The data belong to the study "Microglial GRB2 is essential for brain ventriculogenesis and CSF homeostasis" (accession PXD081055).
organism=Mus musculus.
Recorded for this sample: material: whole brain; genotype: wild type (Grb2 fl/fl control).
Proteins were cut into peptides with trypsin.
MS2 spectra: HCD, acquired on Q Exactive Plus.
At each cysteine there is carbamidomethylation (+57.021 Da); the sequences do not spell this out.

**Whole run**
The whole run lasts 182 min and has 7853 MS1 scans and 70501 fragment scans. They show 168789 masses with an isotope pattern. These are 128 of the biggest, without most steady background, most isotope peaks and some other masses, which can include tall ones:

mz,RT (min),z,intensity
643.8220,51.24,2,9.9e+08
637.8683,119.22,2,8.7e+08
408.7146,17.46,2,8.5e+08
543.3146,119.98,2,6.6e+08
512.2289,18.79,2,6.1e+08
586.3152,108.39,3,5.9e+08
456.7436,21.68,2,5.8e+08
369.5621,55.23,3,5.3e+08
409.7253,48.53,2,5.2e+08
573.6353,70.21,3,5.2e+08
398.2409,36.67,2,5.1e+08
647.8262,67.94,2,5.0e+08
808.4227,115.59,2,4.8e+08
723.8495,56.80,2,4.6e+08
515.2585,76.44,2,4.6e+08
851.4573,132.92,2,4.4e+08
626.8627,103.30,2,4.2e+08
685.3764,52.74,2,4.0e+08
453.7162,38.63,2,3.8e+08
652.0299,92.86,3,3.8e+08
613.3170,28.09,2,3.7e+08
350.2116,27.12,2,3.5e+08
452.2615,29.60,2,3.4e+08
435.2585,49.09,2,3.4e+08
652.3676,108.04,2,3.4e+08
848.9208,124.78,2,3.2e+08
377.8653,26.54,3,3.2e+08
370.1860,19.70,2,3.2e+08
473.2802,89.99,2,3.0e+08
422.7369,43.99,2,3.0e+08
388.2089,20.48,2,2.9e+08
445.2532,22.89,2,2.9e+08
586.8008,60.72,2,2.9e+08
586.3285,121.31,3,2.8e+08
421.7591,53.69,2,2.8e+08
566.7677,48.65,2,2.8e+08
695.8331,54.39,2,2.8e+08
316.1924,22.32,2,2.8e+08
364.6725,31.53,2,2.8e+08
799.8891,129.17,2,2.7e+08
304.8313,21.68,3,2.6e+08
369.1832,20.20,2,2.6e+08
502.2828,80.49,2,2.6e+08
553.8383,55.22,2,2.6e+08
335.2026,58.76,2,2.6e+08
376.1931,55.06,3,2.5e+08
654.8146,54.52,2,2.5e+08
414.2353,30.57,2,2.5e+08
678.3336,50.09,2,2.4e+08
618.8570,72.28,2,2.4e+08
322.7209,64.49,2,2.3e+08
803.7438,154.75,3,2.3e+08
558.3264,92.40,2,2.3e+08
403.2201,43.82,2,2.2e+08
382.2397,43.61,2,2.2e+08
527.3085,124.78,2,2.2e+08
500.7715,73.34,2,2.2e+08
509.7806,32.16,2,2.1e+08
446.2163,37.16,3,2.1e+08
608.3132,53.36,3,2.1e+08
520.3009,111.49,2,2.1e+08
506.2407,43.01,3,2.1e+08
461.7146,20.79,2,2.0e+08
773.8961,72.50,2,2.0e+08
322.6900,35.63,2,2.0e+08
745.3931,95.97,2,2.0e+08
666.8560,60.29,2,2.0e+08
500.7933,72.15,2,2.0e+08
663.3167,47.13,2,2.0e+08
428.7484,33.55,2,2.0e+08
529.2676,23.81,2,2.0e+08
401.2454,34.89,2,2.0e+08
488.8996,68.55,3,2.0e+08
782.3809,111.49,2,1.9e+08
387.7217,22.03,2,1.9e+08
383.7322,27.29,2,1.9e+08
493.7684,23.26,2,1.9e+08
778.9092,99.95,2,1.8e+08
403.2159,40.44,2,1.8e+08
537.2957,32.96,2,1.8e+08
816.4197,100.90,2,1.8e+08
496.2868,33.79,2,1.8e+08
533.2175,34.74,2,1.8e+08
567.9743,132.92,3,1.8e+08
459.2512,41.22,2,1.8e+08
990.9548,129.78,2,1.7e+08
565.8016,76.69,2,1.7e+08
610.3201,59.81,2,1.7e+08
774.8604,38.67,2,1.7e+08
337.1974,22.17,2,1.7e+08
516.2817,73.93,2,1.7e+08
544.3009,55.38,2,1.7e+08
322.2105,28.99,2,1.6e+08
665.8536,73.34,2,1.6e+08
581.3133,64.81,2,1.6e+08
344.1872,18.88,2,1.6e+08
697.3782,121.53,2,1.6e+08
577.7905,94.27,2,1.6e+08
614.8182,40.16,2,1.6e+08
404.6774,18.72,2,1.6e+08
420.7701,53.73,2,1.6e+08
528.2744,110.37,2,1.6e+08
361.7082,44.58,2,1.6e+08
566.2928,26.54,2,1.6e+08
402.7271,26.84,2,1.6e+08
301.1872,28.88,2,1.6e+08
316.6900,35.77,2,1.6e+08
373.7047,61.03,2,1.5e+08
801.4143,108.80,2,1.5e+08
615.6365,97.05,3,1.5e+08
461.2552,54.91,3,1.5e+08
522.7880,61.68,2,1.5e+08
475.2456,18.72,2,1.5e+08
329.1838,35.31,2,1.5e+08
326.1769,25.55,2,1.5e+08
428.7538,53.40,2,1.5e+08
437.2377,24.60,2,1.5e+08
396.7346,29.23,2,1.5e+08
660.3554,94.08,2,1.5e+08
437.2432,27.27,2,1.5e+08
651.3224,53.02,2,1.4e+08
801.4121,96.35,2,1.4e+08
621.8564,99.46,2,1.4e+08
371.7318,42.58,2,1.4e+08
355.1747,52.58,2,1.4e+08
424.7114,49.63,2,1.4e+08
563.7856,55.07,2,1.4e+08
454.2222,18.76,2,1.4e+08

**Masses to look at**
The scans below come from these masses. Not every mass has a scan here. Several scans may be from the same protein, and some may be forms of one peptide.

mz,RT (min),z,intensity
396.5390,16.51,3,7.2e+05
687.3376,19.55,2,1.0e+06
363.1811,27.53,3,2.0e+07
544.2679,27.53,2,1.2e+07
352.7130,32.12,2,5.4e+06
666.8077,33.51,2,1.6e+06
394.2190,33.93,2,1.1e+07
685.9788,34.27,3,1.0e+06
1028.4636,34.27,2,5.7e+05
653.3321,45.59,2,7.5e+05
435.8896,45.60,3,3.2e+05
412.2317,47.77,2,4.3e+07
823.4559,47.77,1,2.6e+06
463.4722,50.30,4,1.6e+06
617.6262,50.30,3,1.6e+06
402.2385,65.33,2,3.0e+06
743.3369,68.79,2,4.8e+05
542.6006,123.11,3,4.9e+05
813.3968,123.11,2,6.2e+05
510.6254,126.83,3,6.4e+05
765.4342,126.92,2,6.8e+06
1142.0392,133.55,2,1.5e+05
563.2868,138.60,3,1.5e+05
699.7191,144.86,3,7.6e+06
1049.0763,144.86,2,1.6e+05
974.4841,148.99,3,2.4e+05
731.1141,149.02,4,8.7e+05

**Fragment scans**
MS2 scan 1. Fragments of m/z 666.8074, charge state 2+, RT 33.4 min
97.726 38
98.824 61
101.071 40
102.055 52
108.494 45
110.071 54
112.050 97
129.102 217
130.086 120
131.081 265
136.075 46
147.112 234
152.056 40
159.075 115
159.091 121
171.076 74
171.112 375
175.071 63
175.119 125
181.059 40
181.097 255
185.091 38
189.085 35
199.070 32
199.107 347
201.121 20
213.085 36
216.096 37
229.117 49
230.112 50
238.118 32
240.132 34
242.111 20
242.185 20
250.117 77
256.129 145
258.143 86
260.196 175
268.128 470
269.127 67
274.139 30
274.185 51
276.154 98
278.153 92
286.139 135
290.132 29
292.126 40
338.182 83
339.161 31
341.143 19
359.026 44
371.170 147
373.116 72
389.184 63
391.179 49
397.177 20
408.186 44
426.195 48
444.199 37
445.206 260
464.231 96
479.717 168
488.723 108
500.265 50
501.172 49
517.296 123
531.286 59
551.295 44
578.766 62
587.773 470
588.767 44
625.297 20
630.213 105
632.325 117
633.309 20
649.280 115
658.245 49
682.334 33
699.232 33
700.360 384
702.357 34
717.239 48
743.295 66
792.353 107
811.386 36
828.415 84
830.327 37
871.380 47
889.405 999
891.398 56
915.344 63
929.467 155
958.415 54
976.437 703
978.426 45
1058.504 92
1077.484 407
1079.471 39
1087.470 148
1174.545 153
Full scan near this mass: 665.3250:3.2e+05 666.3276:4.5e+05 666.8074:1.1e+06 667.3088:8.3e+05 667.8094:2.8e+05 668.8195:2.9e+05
Interpretation: SAPTSPCDQELK
Probability: 0.99
Source protein: Protein kinase C epsilon type (Prkce, P16054)
Assignments: 101.071 [immonium Q], 102.055 [immonium E], 129.102 [y1-H2O], 130.086 [y1-NH3], 131.081 [a2], 147.112 [y1], 159.075 [b2], 171.076 [TS-H2O internal], 171.112 [PT-CO internal], 181.097 [PT-H2O internal], 185.091 [SP internal], 189.085 [TS internal], 199.107 [PT internal], 238.118 [b3-H2O], 242.185 [y2-H2O], 256.129 [b3], 260.196 [y2], 268.128 [PTS-H2O internal], 286.139 [PTS internal], 373.116 [PCD internal], 426.195 [b5-H2O], 445.206 [y7^2+], 479.717 [y8-H2O^2+], 488.723 [y8^2+], 500.265 [y4-NH3], 501.172 [PCDQ internal], 517.296 [y4], 578.766 [y10-H2O^2+], 587.773 [y10^2+], 630.213 [PCDQE internal], 632.325 [y5], 658.245 [PTSPCD internal], 792.353 [y6], 889.405 [y7], 976.437 [y8], 1077.484 [y9], 1174.545 [y10]
Likely interfering peptide: SSVETQPAEEVR (2+), giving 175.071 [b2], 175.119 [y1], 274.139 [b3], 274.185 [y2], 700.360 [y6], 828.415 [y7], 929.467 [y8], 1058.504 [y9]

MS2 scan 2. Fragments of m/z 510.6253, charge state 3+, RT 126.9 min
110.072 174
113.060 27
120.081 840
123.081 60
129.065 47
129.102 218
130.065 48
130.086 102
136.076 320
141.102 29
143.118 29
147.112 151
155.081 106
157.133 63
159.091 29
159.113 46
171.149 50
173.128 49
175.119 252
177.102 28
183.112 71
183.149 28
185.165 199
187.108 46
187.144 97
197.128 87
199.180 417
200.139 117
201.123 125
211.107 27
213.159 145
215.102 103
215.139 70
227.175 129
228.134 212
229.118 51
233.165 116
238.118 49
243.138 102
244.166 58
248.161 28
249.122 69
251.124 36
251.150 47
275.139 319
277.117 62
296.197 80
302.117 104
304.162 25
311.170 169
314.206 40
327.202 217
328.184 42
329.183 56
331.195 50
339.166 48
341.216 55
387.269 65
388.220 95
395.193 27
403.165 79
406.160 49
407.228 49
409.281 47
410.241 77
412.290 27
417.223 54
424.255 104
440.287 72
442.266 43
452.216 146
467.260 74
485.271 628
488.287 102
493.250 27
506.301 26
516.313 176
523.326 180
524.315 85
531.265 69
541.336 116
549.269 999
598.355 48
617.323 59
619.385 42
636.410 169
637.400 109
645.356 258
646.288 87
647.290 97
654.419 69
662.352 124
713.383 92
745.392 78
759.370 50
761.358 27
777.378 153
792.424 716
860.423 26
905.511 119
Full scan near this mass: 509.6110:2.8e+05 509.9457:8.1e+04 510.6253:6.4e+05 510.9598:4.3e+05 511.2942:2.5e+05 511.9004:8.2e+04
Interpretation: VLNLTLVDLPGM(+15.99)TK
Probability: 0.99
Source protein: Dynamin-1 (Dnm1, P39053)
Assignments: 129.102 [y1-H2O], 130.086 [y1-NH3], 147.112 [y1], 185.165 [a2], 213.159 [b2], 243.138 [y5-CH4SO^2+], 248.161 [y2], 275.139 [y5^2+], 296.197 [TLV-H2O internal], 302.117 [PGM(+15.99) internal], 311.170 [NLT-H2O internal], 314.206 [TLV internal], 327.202 [b3], 328.184 [LVD internal], 329.183 [NLT internal], 331.195 [y3-CH4SO], 341.216 [LNL internal], 388.220 [y4-CH4SO], 395.193 [y3], 403.165 [PGM(+15.99)T internal], 412.290 [a4], 440.287 [b4], 442.266 [LNLT internal], 452.216 [y4], 485.271 [y5-CH4SO], 523.326 [b5-H2O], 531.265 [y5-H2O], 541.336 [b5], 549.269 [y5], 598.355 [y6-CH4SO], 636.410 [b6-H2O], 654.419 [b6], 662.352 [y6], 713.383 [y7-CH4SO], 759.370 [y7-H2O], 777.378 [y7]

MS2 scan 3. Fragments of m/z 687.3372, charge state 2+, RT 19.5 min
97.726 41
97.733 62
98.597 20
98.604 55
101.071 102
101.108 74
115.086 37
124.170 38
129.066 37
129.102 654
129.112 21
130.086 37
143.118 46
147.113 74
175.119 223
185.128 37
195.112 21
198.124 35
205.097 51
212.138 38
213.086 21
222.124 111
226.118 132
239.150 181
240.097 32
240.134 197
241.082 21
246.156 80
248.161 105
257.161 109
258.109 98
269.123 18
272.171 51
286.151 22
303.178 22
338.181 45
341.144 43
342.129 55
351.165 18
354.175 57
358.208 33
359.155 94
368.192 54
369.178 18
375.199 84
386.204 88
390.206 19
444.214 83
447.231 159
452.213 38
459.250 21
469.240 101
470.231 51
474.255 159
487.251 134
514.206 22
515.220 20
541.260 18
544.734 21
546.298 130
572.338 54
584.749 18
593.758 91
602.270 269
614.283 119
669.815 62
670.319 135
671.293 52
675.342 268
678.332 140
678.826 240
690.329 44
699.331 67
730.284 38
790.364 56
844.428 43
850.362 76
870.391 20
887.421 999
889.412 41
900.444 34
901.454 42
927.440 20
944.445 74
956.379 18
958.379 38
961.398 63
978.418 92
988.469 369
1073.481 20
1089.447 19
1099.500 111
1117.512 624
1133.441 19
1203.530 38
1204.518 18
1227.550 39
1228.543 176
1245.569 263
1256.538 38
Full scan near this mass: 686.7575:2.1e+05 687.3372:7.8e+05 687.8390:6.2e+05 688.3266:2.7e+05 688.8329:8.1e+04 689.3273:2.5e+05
Interpretation: KQETPDEVGSQR
Probability: 0.99
Source protein: Protein kinase C epsilon type (Prkce, P16054)
Assignments: 101.071 [immonium Q], 101.108 [a1], 129.112 [immonium R], 175.119 [y1], 213.086 [PD internal], 239.150 [b2-H2O], 240.097 [QE-H2O internal], 240.134 [b2-NH3], 257.161 [b2], 258.109 [QE internal], 286.151 [y2-NH3], 303.178 [y2], 341.144 [QET-H2O internal], 342.129 [PDE internal], 358.208 [a3], 359.155 [QET internal], 368.192 [b3-H2O], 369.178 [b3-NH3], 386.204 [b3], 390.206 [y3], 444.214 [y8^2+], 447.231 [y4], 469.240 [b4-H2O], 487.251 [b4], 546.298 [y5], 614.283 [y11-H2O^2+], 675.342 [y6], 678.332 [precursor-H2O^2+], 678.826 [precursor-NH3^2+], 699.331 [b6], 790.364 [y7], 870.391 [y8-NH3], 887.421 [y8], 927.440 [b8], 988.469 [y9], 1099.500 [y10-H2O], 1117.512 [y10], 1227.550 [y11-H2O], 1228.543 [y11-NH3], 1245.569 [y11]

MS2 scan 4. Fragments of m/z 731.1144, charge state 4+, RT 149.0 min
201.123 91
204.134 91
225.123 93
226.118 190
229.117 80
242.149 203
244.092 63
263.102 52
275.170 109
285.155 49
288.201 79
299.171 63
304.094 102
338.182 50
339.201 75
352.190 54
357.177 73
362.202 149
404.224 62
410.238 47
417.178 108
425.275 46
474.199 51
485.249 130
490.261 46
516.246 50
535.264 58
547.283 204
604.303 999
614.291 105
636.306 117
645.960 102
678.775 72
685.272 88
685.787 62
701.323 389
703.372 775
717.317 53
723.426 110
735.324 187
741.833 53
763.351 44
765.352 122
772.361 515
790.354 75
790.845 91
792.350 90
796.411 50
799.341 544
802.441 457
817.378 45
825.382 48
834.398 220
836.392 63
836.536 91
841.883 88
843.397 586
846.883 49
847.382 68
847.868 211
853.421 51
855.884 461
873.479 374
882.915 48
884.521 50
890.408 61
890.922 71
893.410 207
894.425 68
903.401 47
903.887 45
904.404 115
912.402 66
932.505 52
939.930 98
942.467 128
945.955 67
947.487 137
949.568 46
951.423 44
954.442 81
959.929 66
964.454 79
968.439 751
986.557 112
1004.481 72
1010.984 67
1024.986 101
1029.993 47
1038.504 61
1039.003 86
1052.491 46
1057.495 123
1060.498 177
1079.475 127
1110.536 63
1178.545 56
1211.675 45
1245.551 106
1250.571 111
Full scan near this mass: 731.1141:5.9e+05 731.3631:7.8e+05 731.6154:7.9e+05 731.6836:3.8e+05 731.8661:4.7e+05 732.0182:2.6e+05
Interpretation: LQDAFSAIGQNADLDLPQIAVVGGQSAGK plus a calcium ion in place of two protons (+37.947 Da), site not determined
Probability: 0.90
Source protein: Dynamin-1 (Dnm1, P39053)
Assignments: 204.134 [y2], 225.123 [b2-NH3], 242.149 [b2], 275.170 [y3], 299.171 [IGQ internal], 339.201 [LPQ internal], 352.190 [y8^2+], 357.177 [b3], 362.202 [y4], 410.238 [PQIA internal], 490.261 [y5], 547.283 [y6], 604.303 [y7], 703.372 [y8], 802.441 [y9], 853.421 [y17^2+], 873.479 [y10], 945.955 [y19^2+], 986.557 [y11], 1029.993 [y21-NH3^2+], 1038.504 [y21^2+], 1039.003 [y21^2+ isotope], 1211.675 [y13]

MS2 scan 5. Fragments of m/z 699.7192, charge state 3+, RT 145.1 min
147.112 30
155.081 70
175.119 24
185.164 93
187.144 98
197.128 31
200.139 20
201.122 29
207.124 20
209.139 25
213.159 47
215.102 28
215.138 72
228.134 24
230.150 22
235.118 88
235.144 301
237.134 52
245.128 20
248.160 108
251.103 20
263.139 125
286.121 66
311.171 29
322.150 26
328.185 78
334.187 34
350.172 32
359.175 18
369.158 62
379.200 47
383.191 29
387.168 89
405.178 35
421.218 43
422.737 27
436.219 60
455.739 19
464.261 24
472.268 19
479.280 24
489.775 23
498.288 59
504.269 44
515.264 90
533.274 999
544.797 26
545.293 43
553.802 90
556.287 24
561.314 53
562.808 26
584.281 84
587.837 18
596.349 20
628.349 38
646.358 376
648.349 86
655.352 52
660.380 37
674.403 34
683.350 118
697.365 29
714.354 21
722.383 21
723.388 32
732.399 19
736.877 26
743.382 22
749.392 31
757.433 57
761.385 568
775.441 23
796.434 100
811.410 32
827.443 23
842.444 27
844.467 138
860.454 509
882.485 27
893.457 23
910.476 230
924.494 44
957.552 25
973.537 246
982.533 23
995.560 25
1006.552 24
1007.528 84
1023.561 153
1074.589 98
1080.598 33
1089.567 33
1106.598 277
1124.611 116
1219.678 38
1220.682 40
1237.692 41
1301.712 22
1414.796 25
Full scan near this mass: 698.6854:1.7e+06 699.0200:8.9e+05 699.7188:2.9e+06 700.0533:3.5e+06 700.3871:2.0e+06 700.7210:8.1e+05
Interpretation: VYSPHVLNLTLVDLPGMTK
Probability: 0.99
Source protein: Dynamin-1 (Dnm1, P39053)
Assignments: 147.112 [y1], 155.081 [PG internal], 185.164 [VL-CO internal], 187.144 [LT-CO internal], 197.128 [LT-H2O internal], 200.139 [LN-CO internal], 207.124 [PH-CO internal], 209.139 [HV-CO internal], 213.159 [VL internal], 215.102 [VD internal], 215.138 [LT internal], 228.134 [LN internal], 230.150 [y2-H2O], 235.118 [PH internal], 235.144 [a2], 237.134 [HV internal], 245.128 [b2-H2O], 248.160 [y2], 251.103 [YS internal], 263.139 [b2], 286.121 [PGM internal], 322.150 [SPH internal], 328.185 [LVD internal], 334.187 [PHV internal], 350.172 [b3], 379.200 [y3], 383.191 [DLPG internal], 387.168 [PGMT internal], 421.218 [SPHV internal], 436.219 [y4], 455.739 [b8^2+], 464.261 [HVLN internal], 515.264 [y5-H2O], 533.274 [y5], 553.802 [b10-H2O^2+], 556.287 [a5], 561.314 [PHVLN internal], 562.808 [b10^2+], 584.281 [b5], 628.349 [y6-H2O], 646.358 [y6], 655.352 [a6], 683.350 [b6], 757.433 [y14^2+], 761.385 [y7], 796.434 [b7], 842.444 [y8-H2O], 860.454 [y8], 882.485 [a8], 893.457 [b8-NH3], 910.476 [b8], 973.537 [y9], 995.560 [a9], 1023.561 [b9], 1074.589 [y10], 1106.598 [b10-H2O], 1124.611 [b10], 1219.678 [b11-H2O], 1220.682 [b11-H2O isotope], 1237.692 [b11], 1301.712 [y12], 1414.796 [y13]

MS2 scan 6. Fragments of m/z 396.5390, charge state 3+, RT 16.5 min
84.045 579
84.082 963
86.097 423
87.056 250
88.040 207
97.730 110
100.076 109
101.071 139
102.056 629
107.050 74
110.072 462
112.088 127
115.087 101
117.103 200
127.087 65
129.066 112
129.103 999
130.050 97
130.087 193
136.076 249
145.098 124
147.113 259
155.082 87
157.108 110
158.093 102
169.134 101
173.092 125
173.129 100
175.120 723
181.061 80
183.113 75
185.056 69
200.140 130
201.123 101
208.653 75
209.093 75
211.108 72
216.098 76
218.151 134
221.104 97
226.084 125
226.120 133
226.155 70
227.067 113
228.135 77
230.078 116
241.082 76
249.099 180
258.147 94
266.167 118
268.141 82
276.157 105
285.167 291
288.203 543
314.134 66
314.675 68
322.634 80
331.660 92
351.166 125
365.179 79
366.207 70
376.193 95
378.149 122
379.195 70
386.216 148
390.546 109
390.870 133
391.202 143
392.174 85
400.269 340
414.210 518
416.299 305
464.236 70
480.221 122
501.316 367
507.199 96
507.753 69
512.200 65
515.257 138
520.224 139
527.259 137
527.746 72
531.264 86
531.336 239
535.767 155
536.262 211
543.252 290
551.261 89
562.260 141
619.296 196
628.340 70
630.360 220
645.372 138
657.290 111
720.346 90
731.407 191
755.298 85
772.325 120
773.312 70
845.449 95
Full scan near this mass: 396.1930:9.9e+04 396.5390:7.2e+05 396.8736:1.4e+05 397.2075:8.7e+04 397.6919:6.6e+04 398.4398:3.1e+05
Interpretation: VQDNTETPKR
Probability: 0.99
Source protein: Rab proteins geranylgeranyltransferase component A 1 (Chm, Q9QXG2)
Assignments: 84.045 [immonium E-H2O], 84.082 [immonium K-NH3], 87.056 [immonium N], 88.040 [immonium D], 101.071 [immonium Q], 102.056 [immonium E], 112.088 [immonium R-NH3], 157.108 [y1-H2O], 158.093 [y1-NH3], 175.120 [y1], 200.140 [a2], 211.108 [b2-NH3], 228.135 [b2], 366.207 [y6^2+], 400.269 [y3], 501.316 [y4], 535.767 [y9-H2O^2+], 536.262 [y9-NH3^2+], 630.360 [y5], 731.407 [y6], 845.449 [y7]
Likely interfering peptide: RQEENDKLR (3+), giving 285.167 [b2], 288.203 [y2], 414.210 [b3], 416.299 [y3], 543.252 [b4], 645.372 [y5], 772.325 [b6]

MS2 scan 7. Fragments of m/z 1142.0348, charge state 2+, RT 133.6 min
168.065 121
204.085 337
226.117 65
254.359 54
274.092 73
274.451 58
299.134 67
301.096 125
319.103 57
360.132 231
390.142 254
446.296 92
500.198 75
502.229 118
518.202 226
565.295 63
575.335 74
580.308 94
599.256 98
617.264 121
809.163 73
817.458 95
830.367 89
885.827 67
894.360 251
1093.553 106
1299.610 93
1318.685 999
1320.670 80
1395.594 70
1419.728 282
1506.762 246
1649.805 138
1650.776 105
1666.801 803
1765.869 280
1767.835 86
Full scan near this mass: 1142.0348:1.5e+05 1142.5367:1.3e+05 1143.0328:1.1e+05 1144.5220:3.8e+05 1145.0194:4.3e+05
Interpretation: GTCAQVCSTPQFEELESVLK
Probability: 0.99
Source protein: Kinectin (Ktn1, Q61595)
Assignments: 226.117 [PQ internal], 301.096 [b3-H2O], 319.103 [b3], 360.132 [CAQ internal], 390.142 [b4], 446.296 [y4], 500.198 [b5-H2O], 502.229 [PQFE internal], 518.202 [b5], 575.335 [y5], 599.256 [b6-H2O], 617.264 [b6], 817.458 [y7], 1093.553 [y9], 1318.685 [y11], 1419.728 [y12], 1506.762 [y13], 1666.801 [y14], 1765.869 [y15]

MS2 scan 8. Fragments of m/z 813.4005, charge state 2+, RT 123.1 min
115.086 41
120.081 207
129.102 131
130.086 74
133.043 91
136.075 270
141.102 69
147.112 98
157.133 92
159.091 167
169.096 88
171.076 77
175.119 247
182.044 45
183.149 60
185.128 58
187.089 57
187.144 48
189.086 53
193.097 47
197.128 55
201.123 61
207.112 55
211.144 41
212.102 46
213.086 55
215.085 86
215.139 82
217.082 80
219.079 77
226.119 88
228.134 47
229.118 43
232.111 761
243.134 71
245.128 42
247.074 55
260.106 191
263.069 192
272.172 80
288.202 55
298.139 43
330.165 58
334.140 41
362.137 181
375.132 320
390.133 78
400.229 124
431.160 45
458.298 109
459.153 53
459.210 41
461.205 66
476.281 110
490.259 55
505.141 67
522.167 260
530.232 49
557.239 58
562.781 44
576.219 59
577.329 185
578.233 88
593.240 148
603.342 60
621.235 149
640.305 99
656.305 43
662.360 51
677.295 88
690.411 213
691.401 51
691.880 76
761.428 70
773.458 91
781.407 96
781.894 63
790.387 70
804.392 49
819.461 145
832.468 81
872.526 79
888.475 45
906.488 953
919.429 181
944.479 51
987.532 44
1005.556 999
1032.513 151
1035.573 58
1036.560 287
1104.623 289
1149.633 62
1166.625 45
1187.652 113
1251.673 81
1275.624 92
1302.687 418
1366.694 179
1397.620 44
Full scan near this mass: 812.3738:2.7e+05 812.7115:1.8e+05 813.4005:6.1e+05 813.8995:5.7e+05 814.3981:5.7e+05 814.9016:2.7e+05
Interpretation: CVDM(+15.99)VVSELTSTIR
Probability: 0.99
Source protein: a variant or close relative of Dynamin-1 (Dnm1, P39053)
Assignments: 133.043 [a1], 171.076 [TS-H2O internal], 175.119 [y1], 187.144 [LT-CO internal], 189.086 [TS internal], 197.128 [LT-H2O internal], 215.139 [LT internal], 217.082 [SE internal], 232.111 [a2], 243.134 [EL internal], 260.106 [b2], 263.069 [DM(+15.99) internal], 288.202 [y2], 330.165 [SEL internal], 362.137 [VDM(+15.99) internal], 375.132 [b3], 461.205 [VDM(+15.99)V internal], 476.281 [y4], 522.167 [b4], 557.239 [b5-CH4SO], 577.329 [y5], 593.240 [a5], 621.235 [b5], 656.305 [b6-CH4SO], 690.411 [y6], 804.392 [precursor-H2O^2+], 819.461 [y7], 888.475 [y8-H2O], 906.488 [y8], 1005.556 [y9], 1104.623 [y10], 1302.687 [y12-CH4SO], 1366.694 [y12]

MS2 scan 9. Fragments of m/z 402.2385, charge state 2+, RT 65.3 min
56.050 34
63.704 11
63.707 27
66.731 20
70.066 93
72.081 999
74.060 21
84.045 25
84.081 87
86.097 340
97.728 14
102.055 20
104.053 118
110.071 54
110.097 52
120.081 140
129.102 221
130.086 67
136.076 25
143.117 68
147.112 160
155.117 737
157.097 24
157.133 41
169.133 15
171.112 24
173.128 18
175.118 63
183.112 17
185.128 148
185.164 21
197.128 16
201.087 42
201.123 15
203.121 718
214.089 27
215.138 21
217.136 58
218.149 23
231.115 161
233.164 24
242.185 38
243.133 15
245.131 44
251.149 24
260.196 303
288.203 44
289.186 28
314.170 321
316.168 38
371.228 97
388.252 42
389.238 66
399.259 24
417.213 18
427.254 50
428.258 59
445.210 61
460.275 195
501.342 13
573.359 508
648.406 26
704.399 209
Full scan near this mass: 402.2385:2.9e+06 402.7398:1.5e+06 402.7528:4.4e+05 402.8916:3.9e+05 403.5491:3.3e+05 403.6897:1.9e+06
Interpretation: VMLAELK
Probability: 0.99
Source protein: Protein kinase C epsilon type (Prkce, P16054)
Assignments: 72.081 [immonium V], 84.045 [immonium E-H2O], 84.081 [immonium K-NH3], 86.097 [immonium L/I], 102.055 [immonium E], 104.053 [immonium M], 129.102 [y1-H2O], 130.086 [y1-NH3], 147.112 [y1], 157.133 [LA-CO internal], 185.128 [LA internal], 201.087 [AE internal], 203.121 [a2], 215.138 [EL-CO internal], 217.136 [ML-CO internal], 231.115 [b2], 242.185 [y2-H2O], 243.133 [EL internal], 245.131 [ML internal], 260.196 [y2], 314.170 [LAE internal], 316.168 [MLA internal], 371.228 [y3-H2O], 389.238 [y3], 427.254 [LAEL internal], 445.210 [MLAE internal], 460.275 [y4], 573.359 [y5], 704.399 [y6]

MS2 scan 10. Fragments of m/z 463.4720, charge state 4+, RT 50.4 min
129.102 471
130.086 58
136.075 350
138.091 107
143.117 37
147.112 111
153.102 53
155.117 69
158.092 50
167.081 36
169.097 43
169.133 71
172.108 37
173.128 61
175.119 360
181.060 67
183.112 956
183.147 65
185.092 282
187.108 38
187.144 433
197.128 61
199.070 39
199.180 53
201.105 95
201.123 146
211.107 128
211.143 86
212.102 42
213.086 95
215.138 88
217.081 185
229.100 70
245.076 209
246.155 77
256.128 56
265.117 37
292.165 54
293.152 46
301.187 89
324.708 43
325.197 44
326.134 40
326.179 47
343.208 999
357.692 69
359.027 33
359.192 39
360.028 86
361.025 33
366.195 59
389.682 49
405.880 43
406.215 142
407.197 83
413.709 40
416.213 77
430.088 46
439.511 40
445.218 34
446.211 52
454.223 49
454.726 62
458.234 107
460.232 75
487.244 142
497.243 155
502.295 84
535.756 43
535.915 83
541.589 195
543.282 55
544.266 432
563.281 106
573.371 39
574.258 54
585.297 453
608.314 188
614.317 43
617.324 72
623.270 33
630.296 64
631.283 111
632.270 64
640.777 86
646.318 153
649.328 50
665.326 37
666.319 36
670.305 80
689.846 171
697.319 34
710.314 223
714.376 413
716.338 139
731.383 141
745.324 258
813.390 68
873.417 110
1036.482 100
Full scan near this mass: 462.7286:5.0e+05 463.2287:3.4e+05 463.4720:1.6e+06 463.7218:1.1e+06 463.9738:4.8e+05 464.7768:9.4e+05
Interpretation: EVDEYKNFRPDDPAR
Probability: 0.99
Source protein: Dynamin-1 (Dnm1, P39053)
Assignments: 136.075 [immonium Y], 158.092 [y1-NH3], 172.108 [y3^2+], 175.119 [y1], 201.123 [a2], 211.107 [b2-H2O], 246.155 [y2], 325.197 [y3-H2O], 326.134 [b3-H2O], 326.179 [y3-NH3], 343.208 [y3], 405.880 [y10^3+], 413.709 [y7^2+], 458.234 [y4], 460.232 [y11^3+], 487.244 [y8^2+], 535.756 [y9-NH3^2+], 535.915 [b13^3+], 541.589 [y13^3+], 544.266 [y9^2+], 608.314 [y10^2+], 689.846 [y11^2+], 697.319 [b11^2+]

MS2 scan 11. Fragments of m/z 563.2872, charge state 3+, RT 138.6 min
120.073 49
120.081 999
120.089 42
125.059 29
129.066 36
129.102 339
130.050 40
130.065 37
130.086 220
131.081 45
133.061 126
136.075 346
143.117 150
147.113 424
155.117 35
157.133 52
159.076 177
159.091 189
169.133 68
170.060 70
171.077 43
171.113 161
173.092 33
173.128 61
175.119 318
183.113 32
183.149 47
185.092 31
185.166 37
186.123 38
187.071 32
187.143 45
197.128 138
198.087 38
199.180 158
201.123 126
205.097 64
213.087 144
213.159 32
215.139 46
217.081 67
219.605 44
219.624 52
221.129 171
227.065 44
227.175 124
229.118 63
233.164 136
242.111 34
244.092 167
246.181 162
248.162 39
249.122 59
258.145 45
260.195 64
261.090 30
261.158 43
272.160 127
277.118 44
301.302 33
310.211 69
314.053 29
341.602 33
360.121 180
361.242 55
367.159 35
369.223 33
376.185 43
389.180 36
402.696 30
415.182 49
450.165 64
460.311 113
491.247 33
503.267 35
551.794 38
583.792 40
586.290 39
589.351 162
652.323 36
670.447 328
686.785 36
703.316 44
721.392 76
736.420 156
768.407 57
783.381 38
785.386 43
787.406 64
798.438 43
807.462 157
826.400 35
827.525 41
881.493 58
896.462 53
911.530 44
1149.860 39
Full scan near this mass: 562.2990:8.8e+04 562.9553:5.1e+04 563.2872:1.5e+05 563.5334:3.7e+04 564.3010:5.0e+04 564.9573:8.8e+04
Interpretation: TGLFTPDM(+15.99)AFETIVK picked at isotope +2
Probability: 0.99
Source protein: Dynamin-1 (Dnm1, P39053)
Assignments: 120.081 [immonium F], 129.102 [y1-H2O], 130.086 [y1-NH3], 131.081 [a2], 147.113 [y1], 159.076 [b2], 246.181 [y2], 272.160 [b3], 360.121 [PDM(+15.99) internal], 460.311 [y4], 491.247 [FETI internal], 551.794 [y10-CH4SO^2+], 583.792 [y10^2+], 589.351 [y5], 736.420 [y6], 807.462 [y7]

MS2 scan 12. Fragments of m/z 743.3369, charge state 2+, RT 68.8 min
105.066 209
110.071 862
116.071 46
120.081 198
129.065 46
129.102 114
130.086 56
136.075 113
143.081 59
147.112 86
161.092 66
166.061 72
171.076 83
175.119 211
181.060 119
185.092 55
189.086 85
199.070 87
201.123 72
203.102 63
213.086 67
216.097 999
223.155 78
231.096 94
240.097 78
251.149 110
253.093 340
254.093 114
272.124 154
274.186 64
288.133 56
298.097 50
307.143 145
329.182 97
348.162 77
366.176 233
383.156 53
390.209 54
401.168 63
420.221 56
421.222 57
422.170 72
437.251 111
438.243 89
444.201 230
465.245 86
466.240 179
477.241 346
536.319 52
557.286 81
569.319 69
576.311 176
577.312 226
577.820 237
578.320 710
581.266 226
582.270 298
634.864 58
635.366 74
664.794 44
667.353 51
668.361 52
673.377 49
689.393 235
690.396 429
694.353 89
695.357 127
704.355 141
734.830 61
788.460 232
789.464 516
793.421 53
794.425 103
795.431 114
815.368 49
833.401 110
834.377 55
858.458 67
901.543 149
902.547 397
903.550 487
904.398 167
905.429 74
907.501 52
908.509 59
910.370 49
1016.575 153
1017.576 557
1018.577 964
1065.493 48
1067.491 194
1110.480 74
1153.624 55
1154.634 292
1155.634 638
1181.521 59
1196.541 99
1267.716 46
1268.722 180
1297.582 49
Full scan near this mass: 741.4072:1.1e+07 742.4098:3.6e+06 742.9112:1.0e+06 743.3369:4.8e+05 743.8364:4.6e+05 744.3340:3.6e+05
Interpretation: STTEYAEFLHCK
Probability: 0.99
Source protein: Dynamin-1 (Dnm1, P39053)
Assignments: 110.071 [immonium H], 120.081 [immonium F], 129.102 [y1-H2O], 130.086 [y1-NH3], 136.075 [immonium Y], 147.112 [y1], 161.092 [a2], 171.076 [b2-H2O], 189.086 [b2], 272.124 [b3-H2O], 307.143 [y2], 401.168 [b4-H2O], 444.201 [y3], 557.286 [y4], 581.266 [b10-H2O^2+], 704.355 [y5], 734.830 [precursor-NH3^2+], 833.401 [y6], 1067.491 [y8], 1196.541 [y9], 1297.582 [y10]

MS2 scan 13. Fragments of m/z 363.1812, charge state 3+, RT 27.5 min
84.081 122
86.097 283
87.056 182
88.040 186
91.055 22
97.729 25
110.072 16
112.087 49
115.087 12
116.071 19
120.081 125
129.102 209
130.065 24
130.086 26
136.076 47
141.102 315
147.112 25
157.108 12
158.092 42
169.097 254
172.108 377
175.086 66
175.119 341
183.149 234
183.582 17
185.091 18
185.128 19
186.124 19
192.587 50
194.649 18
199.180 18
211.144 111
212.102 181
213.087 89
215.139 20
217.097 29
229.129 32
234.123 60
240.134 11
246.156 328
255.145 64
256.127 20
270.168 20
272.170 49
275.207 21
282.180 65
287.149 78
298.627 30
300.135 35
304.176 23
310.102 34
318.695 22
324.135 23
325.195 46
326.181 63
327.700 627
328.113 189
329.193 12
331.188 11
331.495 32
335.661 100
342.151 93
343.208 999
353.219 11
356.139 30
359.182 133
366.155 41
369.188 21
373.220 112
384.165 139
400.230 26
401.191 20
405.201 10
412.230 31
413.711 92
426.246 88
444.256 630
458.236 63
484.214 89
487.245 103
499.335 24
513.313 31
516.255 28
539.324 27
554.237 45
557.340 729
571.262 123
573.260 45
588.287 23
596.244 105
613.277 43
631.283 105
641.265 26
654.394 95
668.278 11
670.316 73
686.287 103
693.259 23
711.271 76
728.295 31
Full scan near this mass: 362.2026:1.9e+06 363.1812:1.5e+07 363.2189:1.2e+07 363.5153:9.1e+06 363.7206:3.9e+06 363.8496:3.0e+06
Relative to scan 10, the neutral mass is about 763.34 Da lighter. The peaks in common include scan 10's y1, y2, y3, y3^2+, y4, y7^2+ and y8^2+.
Interpretation: NFRPDDPAR
Probability: 0.99
Source protein: Dynamin-1 (Dnm1, P39053)
Assignments: 87.056 [a1], 88.040 [immonium D], 112.087 [immonium R-NH3], 120.081 [immonium F], 157.108 [y1-H2O], 158.092 [y1-NH3], 172.108 [y3^2+], 175.119 [y1], 229.129 [y2-NH3], 234.123 [a2], 246.156 [y2], 325.195 [y3-H2O], 326.181 [y3-NH3], 328.113 [PDD internal], 335.661 [y6^2+], 343.208 [y3], 369.188 [RPD internal], 401.191 [b3-NH3], 405.201 [y7-NH3^2+], 413.711 [y7^2+], 458.236 [y4], 484.214 [RPDD internal], 487.245 [y8^2+], 516.255 [FRPD internal], 573.260 [y5], 613.277 [b5-NH3], 670.316 [y6], 728.295 [b6-NH3]

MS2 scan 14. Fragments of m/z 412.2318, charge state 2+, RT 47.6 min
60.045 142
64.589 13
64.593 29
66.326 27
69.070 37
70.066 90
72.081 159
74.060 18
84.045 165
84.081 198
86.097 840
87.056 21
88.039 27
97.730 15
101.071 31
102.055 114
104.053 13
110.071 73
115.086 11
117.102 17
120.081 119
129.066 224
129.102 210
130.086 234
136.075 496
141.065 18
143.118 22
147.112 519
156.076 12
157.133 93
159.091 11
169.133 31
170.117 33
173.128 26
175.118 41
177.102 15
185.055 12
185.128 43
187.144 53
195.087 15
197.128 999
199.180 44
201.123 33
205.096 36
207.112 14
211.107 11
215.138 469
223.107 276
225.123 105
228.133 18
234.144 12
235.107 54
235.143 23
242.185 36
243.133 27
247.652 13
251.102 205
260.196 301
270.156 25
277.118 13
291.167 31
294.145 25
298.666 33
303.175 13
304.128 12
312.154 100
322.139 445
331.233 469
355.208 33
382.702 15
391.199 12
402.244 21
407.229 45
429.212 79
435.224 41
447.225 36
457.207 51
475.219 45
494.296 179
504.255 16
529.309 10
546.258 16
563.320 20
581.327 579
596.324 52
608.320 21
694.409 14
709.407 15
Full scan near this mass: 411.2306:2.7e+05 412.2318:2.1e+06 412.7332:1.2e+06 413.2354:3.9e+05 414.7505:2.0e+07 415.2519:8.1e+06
Interpretation: EISYAIK
Probability: 0.99
Source protein: Dynamin-1 (Dnm1, P39053) (or a close relative)
Assignments: 60.045 [immonium S], 84.045 [immonium E-H2O], 84.081 [immonium K-NH3], 86.097 [immonium L/I], 102.055 [a1], 129.102 [y1-H2O], 130.086 [y1-NH3], 136.075 [immonium Y], 147.112 [y1], 157.133 [AI-CO internal], 173.128 [IS-CO internal], 185.128 [AI internal], 201.123 [IS internal], 207.112 [YA-CO internal], 215.138 [a2], 223.107 [SY-CO internal], 225.123 [b2-H2O], 235.107 [YA internal], 242.185 [y2-H2O], 243.133 [b2], 247.652 [y4^2+], 251.102 [SY internal], 260.196 [y2], 291.167 [y5^2+], 304.128 [SYA-H2O internal], 312.154 [b3-H2O], 322.139 [SYA internal], 331.233 [y3], 435.224 [ISYA internal], 475.219 [b4-H2O], 494.296 [y4], 546.258 [b5-H2O], 563.320 [y5-H2O], 581.327 [y5], 694.409 [y6]

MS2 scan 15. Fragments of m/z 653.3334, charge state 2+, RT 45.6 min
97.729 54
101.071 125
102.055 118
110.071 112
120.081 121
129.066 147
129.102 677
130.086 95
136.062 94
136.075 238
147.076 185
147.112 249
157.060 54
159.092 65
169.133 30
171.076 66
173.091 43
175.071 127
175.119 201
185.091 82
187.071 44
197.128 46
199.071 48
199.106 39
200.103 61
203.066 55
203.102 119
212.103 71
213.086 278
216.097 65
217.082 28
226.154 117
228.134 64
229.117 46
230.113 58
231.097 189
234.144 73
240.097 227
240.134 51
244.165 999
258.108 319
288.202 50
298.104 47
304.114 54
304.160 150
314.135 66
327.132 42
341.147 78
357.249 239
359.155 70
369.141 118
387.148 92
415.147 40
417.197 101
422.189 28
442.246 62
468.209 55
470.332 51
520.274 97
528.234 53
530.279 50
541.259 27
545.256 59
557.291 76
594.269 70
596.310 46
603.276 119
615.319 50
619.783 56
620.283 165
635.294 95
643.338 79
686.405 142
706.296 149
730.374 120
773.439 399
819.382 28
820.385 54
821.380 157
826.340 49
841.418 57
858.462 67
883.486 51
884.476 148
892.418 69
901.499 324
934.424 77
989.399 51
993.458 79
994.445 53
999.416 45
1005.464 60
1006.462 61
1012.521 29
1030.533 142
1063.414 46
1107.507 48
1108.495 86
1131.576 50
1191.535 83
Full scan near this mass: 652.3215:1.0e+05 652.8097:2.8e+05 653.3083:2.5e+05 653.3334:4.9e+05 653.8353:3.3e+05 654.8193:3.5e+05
Interpretation: SSTEQSSEILPK
Probability: 0.99
Source protein: Rab proteins geranylgeranyltransferase component A 1 (Chm, Q9QXG2)
Assignments: 101.071 [immonium Q], 102.055 [immonium E], 129.102 [y1-H2O], 130.086 [y1-NH3], 147.076 [a2], 147.112 [y1], 157.060 [b2-H2O], 175.071 [b2], 226.154 [y2-H2O], 244.165 [y2], 258.108 [b3-H2O], 304.114 [SSE internal], 341.147 [TEQ-H2O internal], 357.249 [y3], 359.155 [TEQ internal], 387.148 [b4-H2O], 417.197 [SSEI internal], 442.246 [y8-H2O^2+], 470.332 [y4], 557.291 [y10-H2O^2+], 686.405 [y6], 773.439 [y7], 883.486 [y8-H2O], 884.476 [y8-NH3], 901.499 [y8], 1012.521 [y9-H2O], 1030.533 [y9], 1131.576 [y10]

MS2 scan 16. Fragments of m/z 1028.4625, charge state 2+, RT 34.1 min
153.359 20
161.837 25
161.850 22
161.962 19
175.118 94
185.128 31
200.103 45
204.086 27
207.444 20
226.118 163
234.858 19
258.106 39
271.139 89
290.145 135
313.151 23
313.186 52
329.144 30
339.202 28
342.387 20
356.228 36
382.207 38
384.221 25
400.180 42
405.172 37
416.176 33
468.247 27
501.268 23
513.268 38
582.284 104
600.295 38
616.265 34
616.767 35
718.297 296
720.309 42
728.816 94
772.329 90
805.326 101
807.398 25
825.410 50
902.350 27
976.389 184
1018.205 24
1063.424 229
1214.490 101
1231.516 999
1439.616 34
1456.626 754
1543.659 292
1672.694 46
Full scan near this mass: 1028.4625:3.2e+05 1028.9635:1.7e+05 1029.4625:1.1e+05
Interpretation: LAAGAESPQPASGNSPSEDDR
Probability: 0.99
Source protein: Protein kinase C epsilon type (Prkce, P16054)
Assignments: 175.118 [y1], 185.128 [b2], 200.103 [AAG internal], 226.118 [PQ internal], 258.106 [GAE internal], 271.139 [AAGA internal], 290.145 [y2], 313.151 [SPQ internal], 313.186 [b4], 329.144 [AGAE internal], 356.228 [a5], 384.221 [b5], 405.172 [y3], 513.268 [b6], 582.284 [b7-H2O], 600.295 [b7], 616.265 [y12^2+], 616.767 [y12^2+ isotope], 718.297 [y6], 720.309 [y14-NH3^2+], 728.816 [y14^2+], 772.329 [y15^2+], 805.326 [y7], 807.398 [b9-H2O], 825.410 [b9], 902.350 [y8-NH3], 976.389 [y9], 1063.424 [y10], 1214.490 [y12-NH3], 1231.516 [y12], 1439.616 [y14-NH3], 1456.626 [y14], 1543.659 [y15], 1672.694 [y16]

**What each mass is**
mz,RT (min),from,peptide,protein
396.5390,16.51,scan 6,VQDNTETPKR,Chm
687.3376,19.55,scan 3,KQETPDEVGSQR,Prkce
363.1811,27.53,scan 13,NFRPDDPAR,Dnm1
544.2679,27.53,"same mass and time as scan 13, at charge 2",NFRPDDPAR,Dnm1
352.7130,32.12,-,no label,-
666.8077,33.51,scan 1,SAPTSPCDQELK,Prkce
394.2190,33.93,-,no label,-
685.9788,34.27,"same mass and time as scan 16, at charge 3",LAAGAESPQPASGNSPSEDDR,Prkce
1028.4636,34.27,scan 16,LAAGAESPQPASGNSPSEDDR,Prkce
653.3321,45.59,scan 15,SSTEQSSEILPK,Chm
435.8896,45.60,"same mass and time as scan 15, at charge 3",SSTEQSSEILPK,Chm
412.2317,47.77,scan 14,EISYAIK,Dnm1 (or a close relative)
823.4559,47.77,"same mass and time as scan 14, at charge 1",EISYAIK,Dnm1 (or a close relative)
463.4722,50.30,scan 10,EVDEYKNFRPDDPAR,Dnm1
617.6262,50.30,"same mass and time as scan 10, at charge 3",EVDEYKNFRPDDPAR,Dnm1
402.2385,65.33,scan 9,VMLAELK,Prkce
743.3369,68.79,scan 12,STTEYAEFLHCK,Dnm1
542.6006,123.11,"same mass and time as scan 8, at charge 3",CVDM(+15.99)VVSELTSTIR,a variant or close relative of Dnm1
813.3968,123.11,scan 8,CVDM(+15.99)VVSELTSTIR,a variant or close relative of Dnm1
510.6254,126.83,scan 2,VLNLTLVDLPGM(+15.99)TK,Dnm1
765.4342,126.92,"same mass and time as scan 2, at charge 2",VLNLTLVDLPGM(+15.99)TK,Dnm1
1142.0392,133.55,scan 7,GTCAQVCSTPQFEELESVLK,Ktn1
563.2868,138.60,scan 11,TGLFTPDM(+15.99)AFETIVK picked at isotope +2,Dnm1
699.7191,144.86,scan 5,VYSPHVLNLTLVDLPGMTK,Dnm1
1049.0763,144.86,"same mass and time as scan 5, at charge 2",VYSPHVLNLTLVDLPGMTK,Dnm1
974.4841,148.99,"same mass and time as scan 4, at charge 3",LQDAFSAIGQNADLDLPQIAVVGGQSAGK with a calcium ion in place of two protons (+37.947 Da) (unlocalised),Dnm1
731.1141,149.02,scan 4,"LQDAFSAIGQNADLDLPQIAVVGGQSAGK plus a calcium ion in place of two protons (+37.947 Da), site not determined",Dnm1

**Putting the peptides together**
- Scans 1, 3, 9 and 16: 4 peptides of Protein kinase C epsilon type (Prkce, P16054). These scans cover residues 225-236, 323-343, 346-357 and 422-428 of its 737 residues.
- Scans 2, 4, 5, 8, 10, 11, 12, 13 and 14: 9 peptides of Dynamin-1 (Dnm1, P39053) or of its close relatives.
- Scans 6 and 15: 2 peptides of Rab proteins geranylgeranyltransferase component A 1 (Chm, Q9QXG2). These scans cover residues 203-224 of its 665 residues.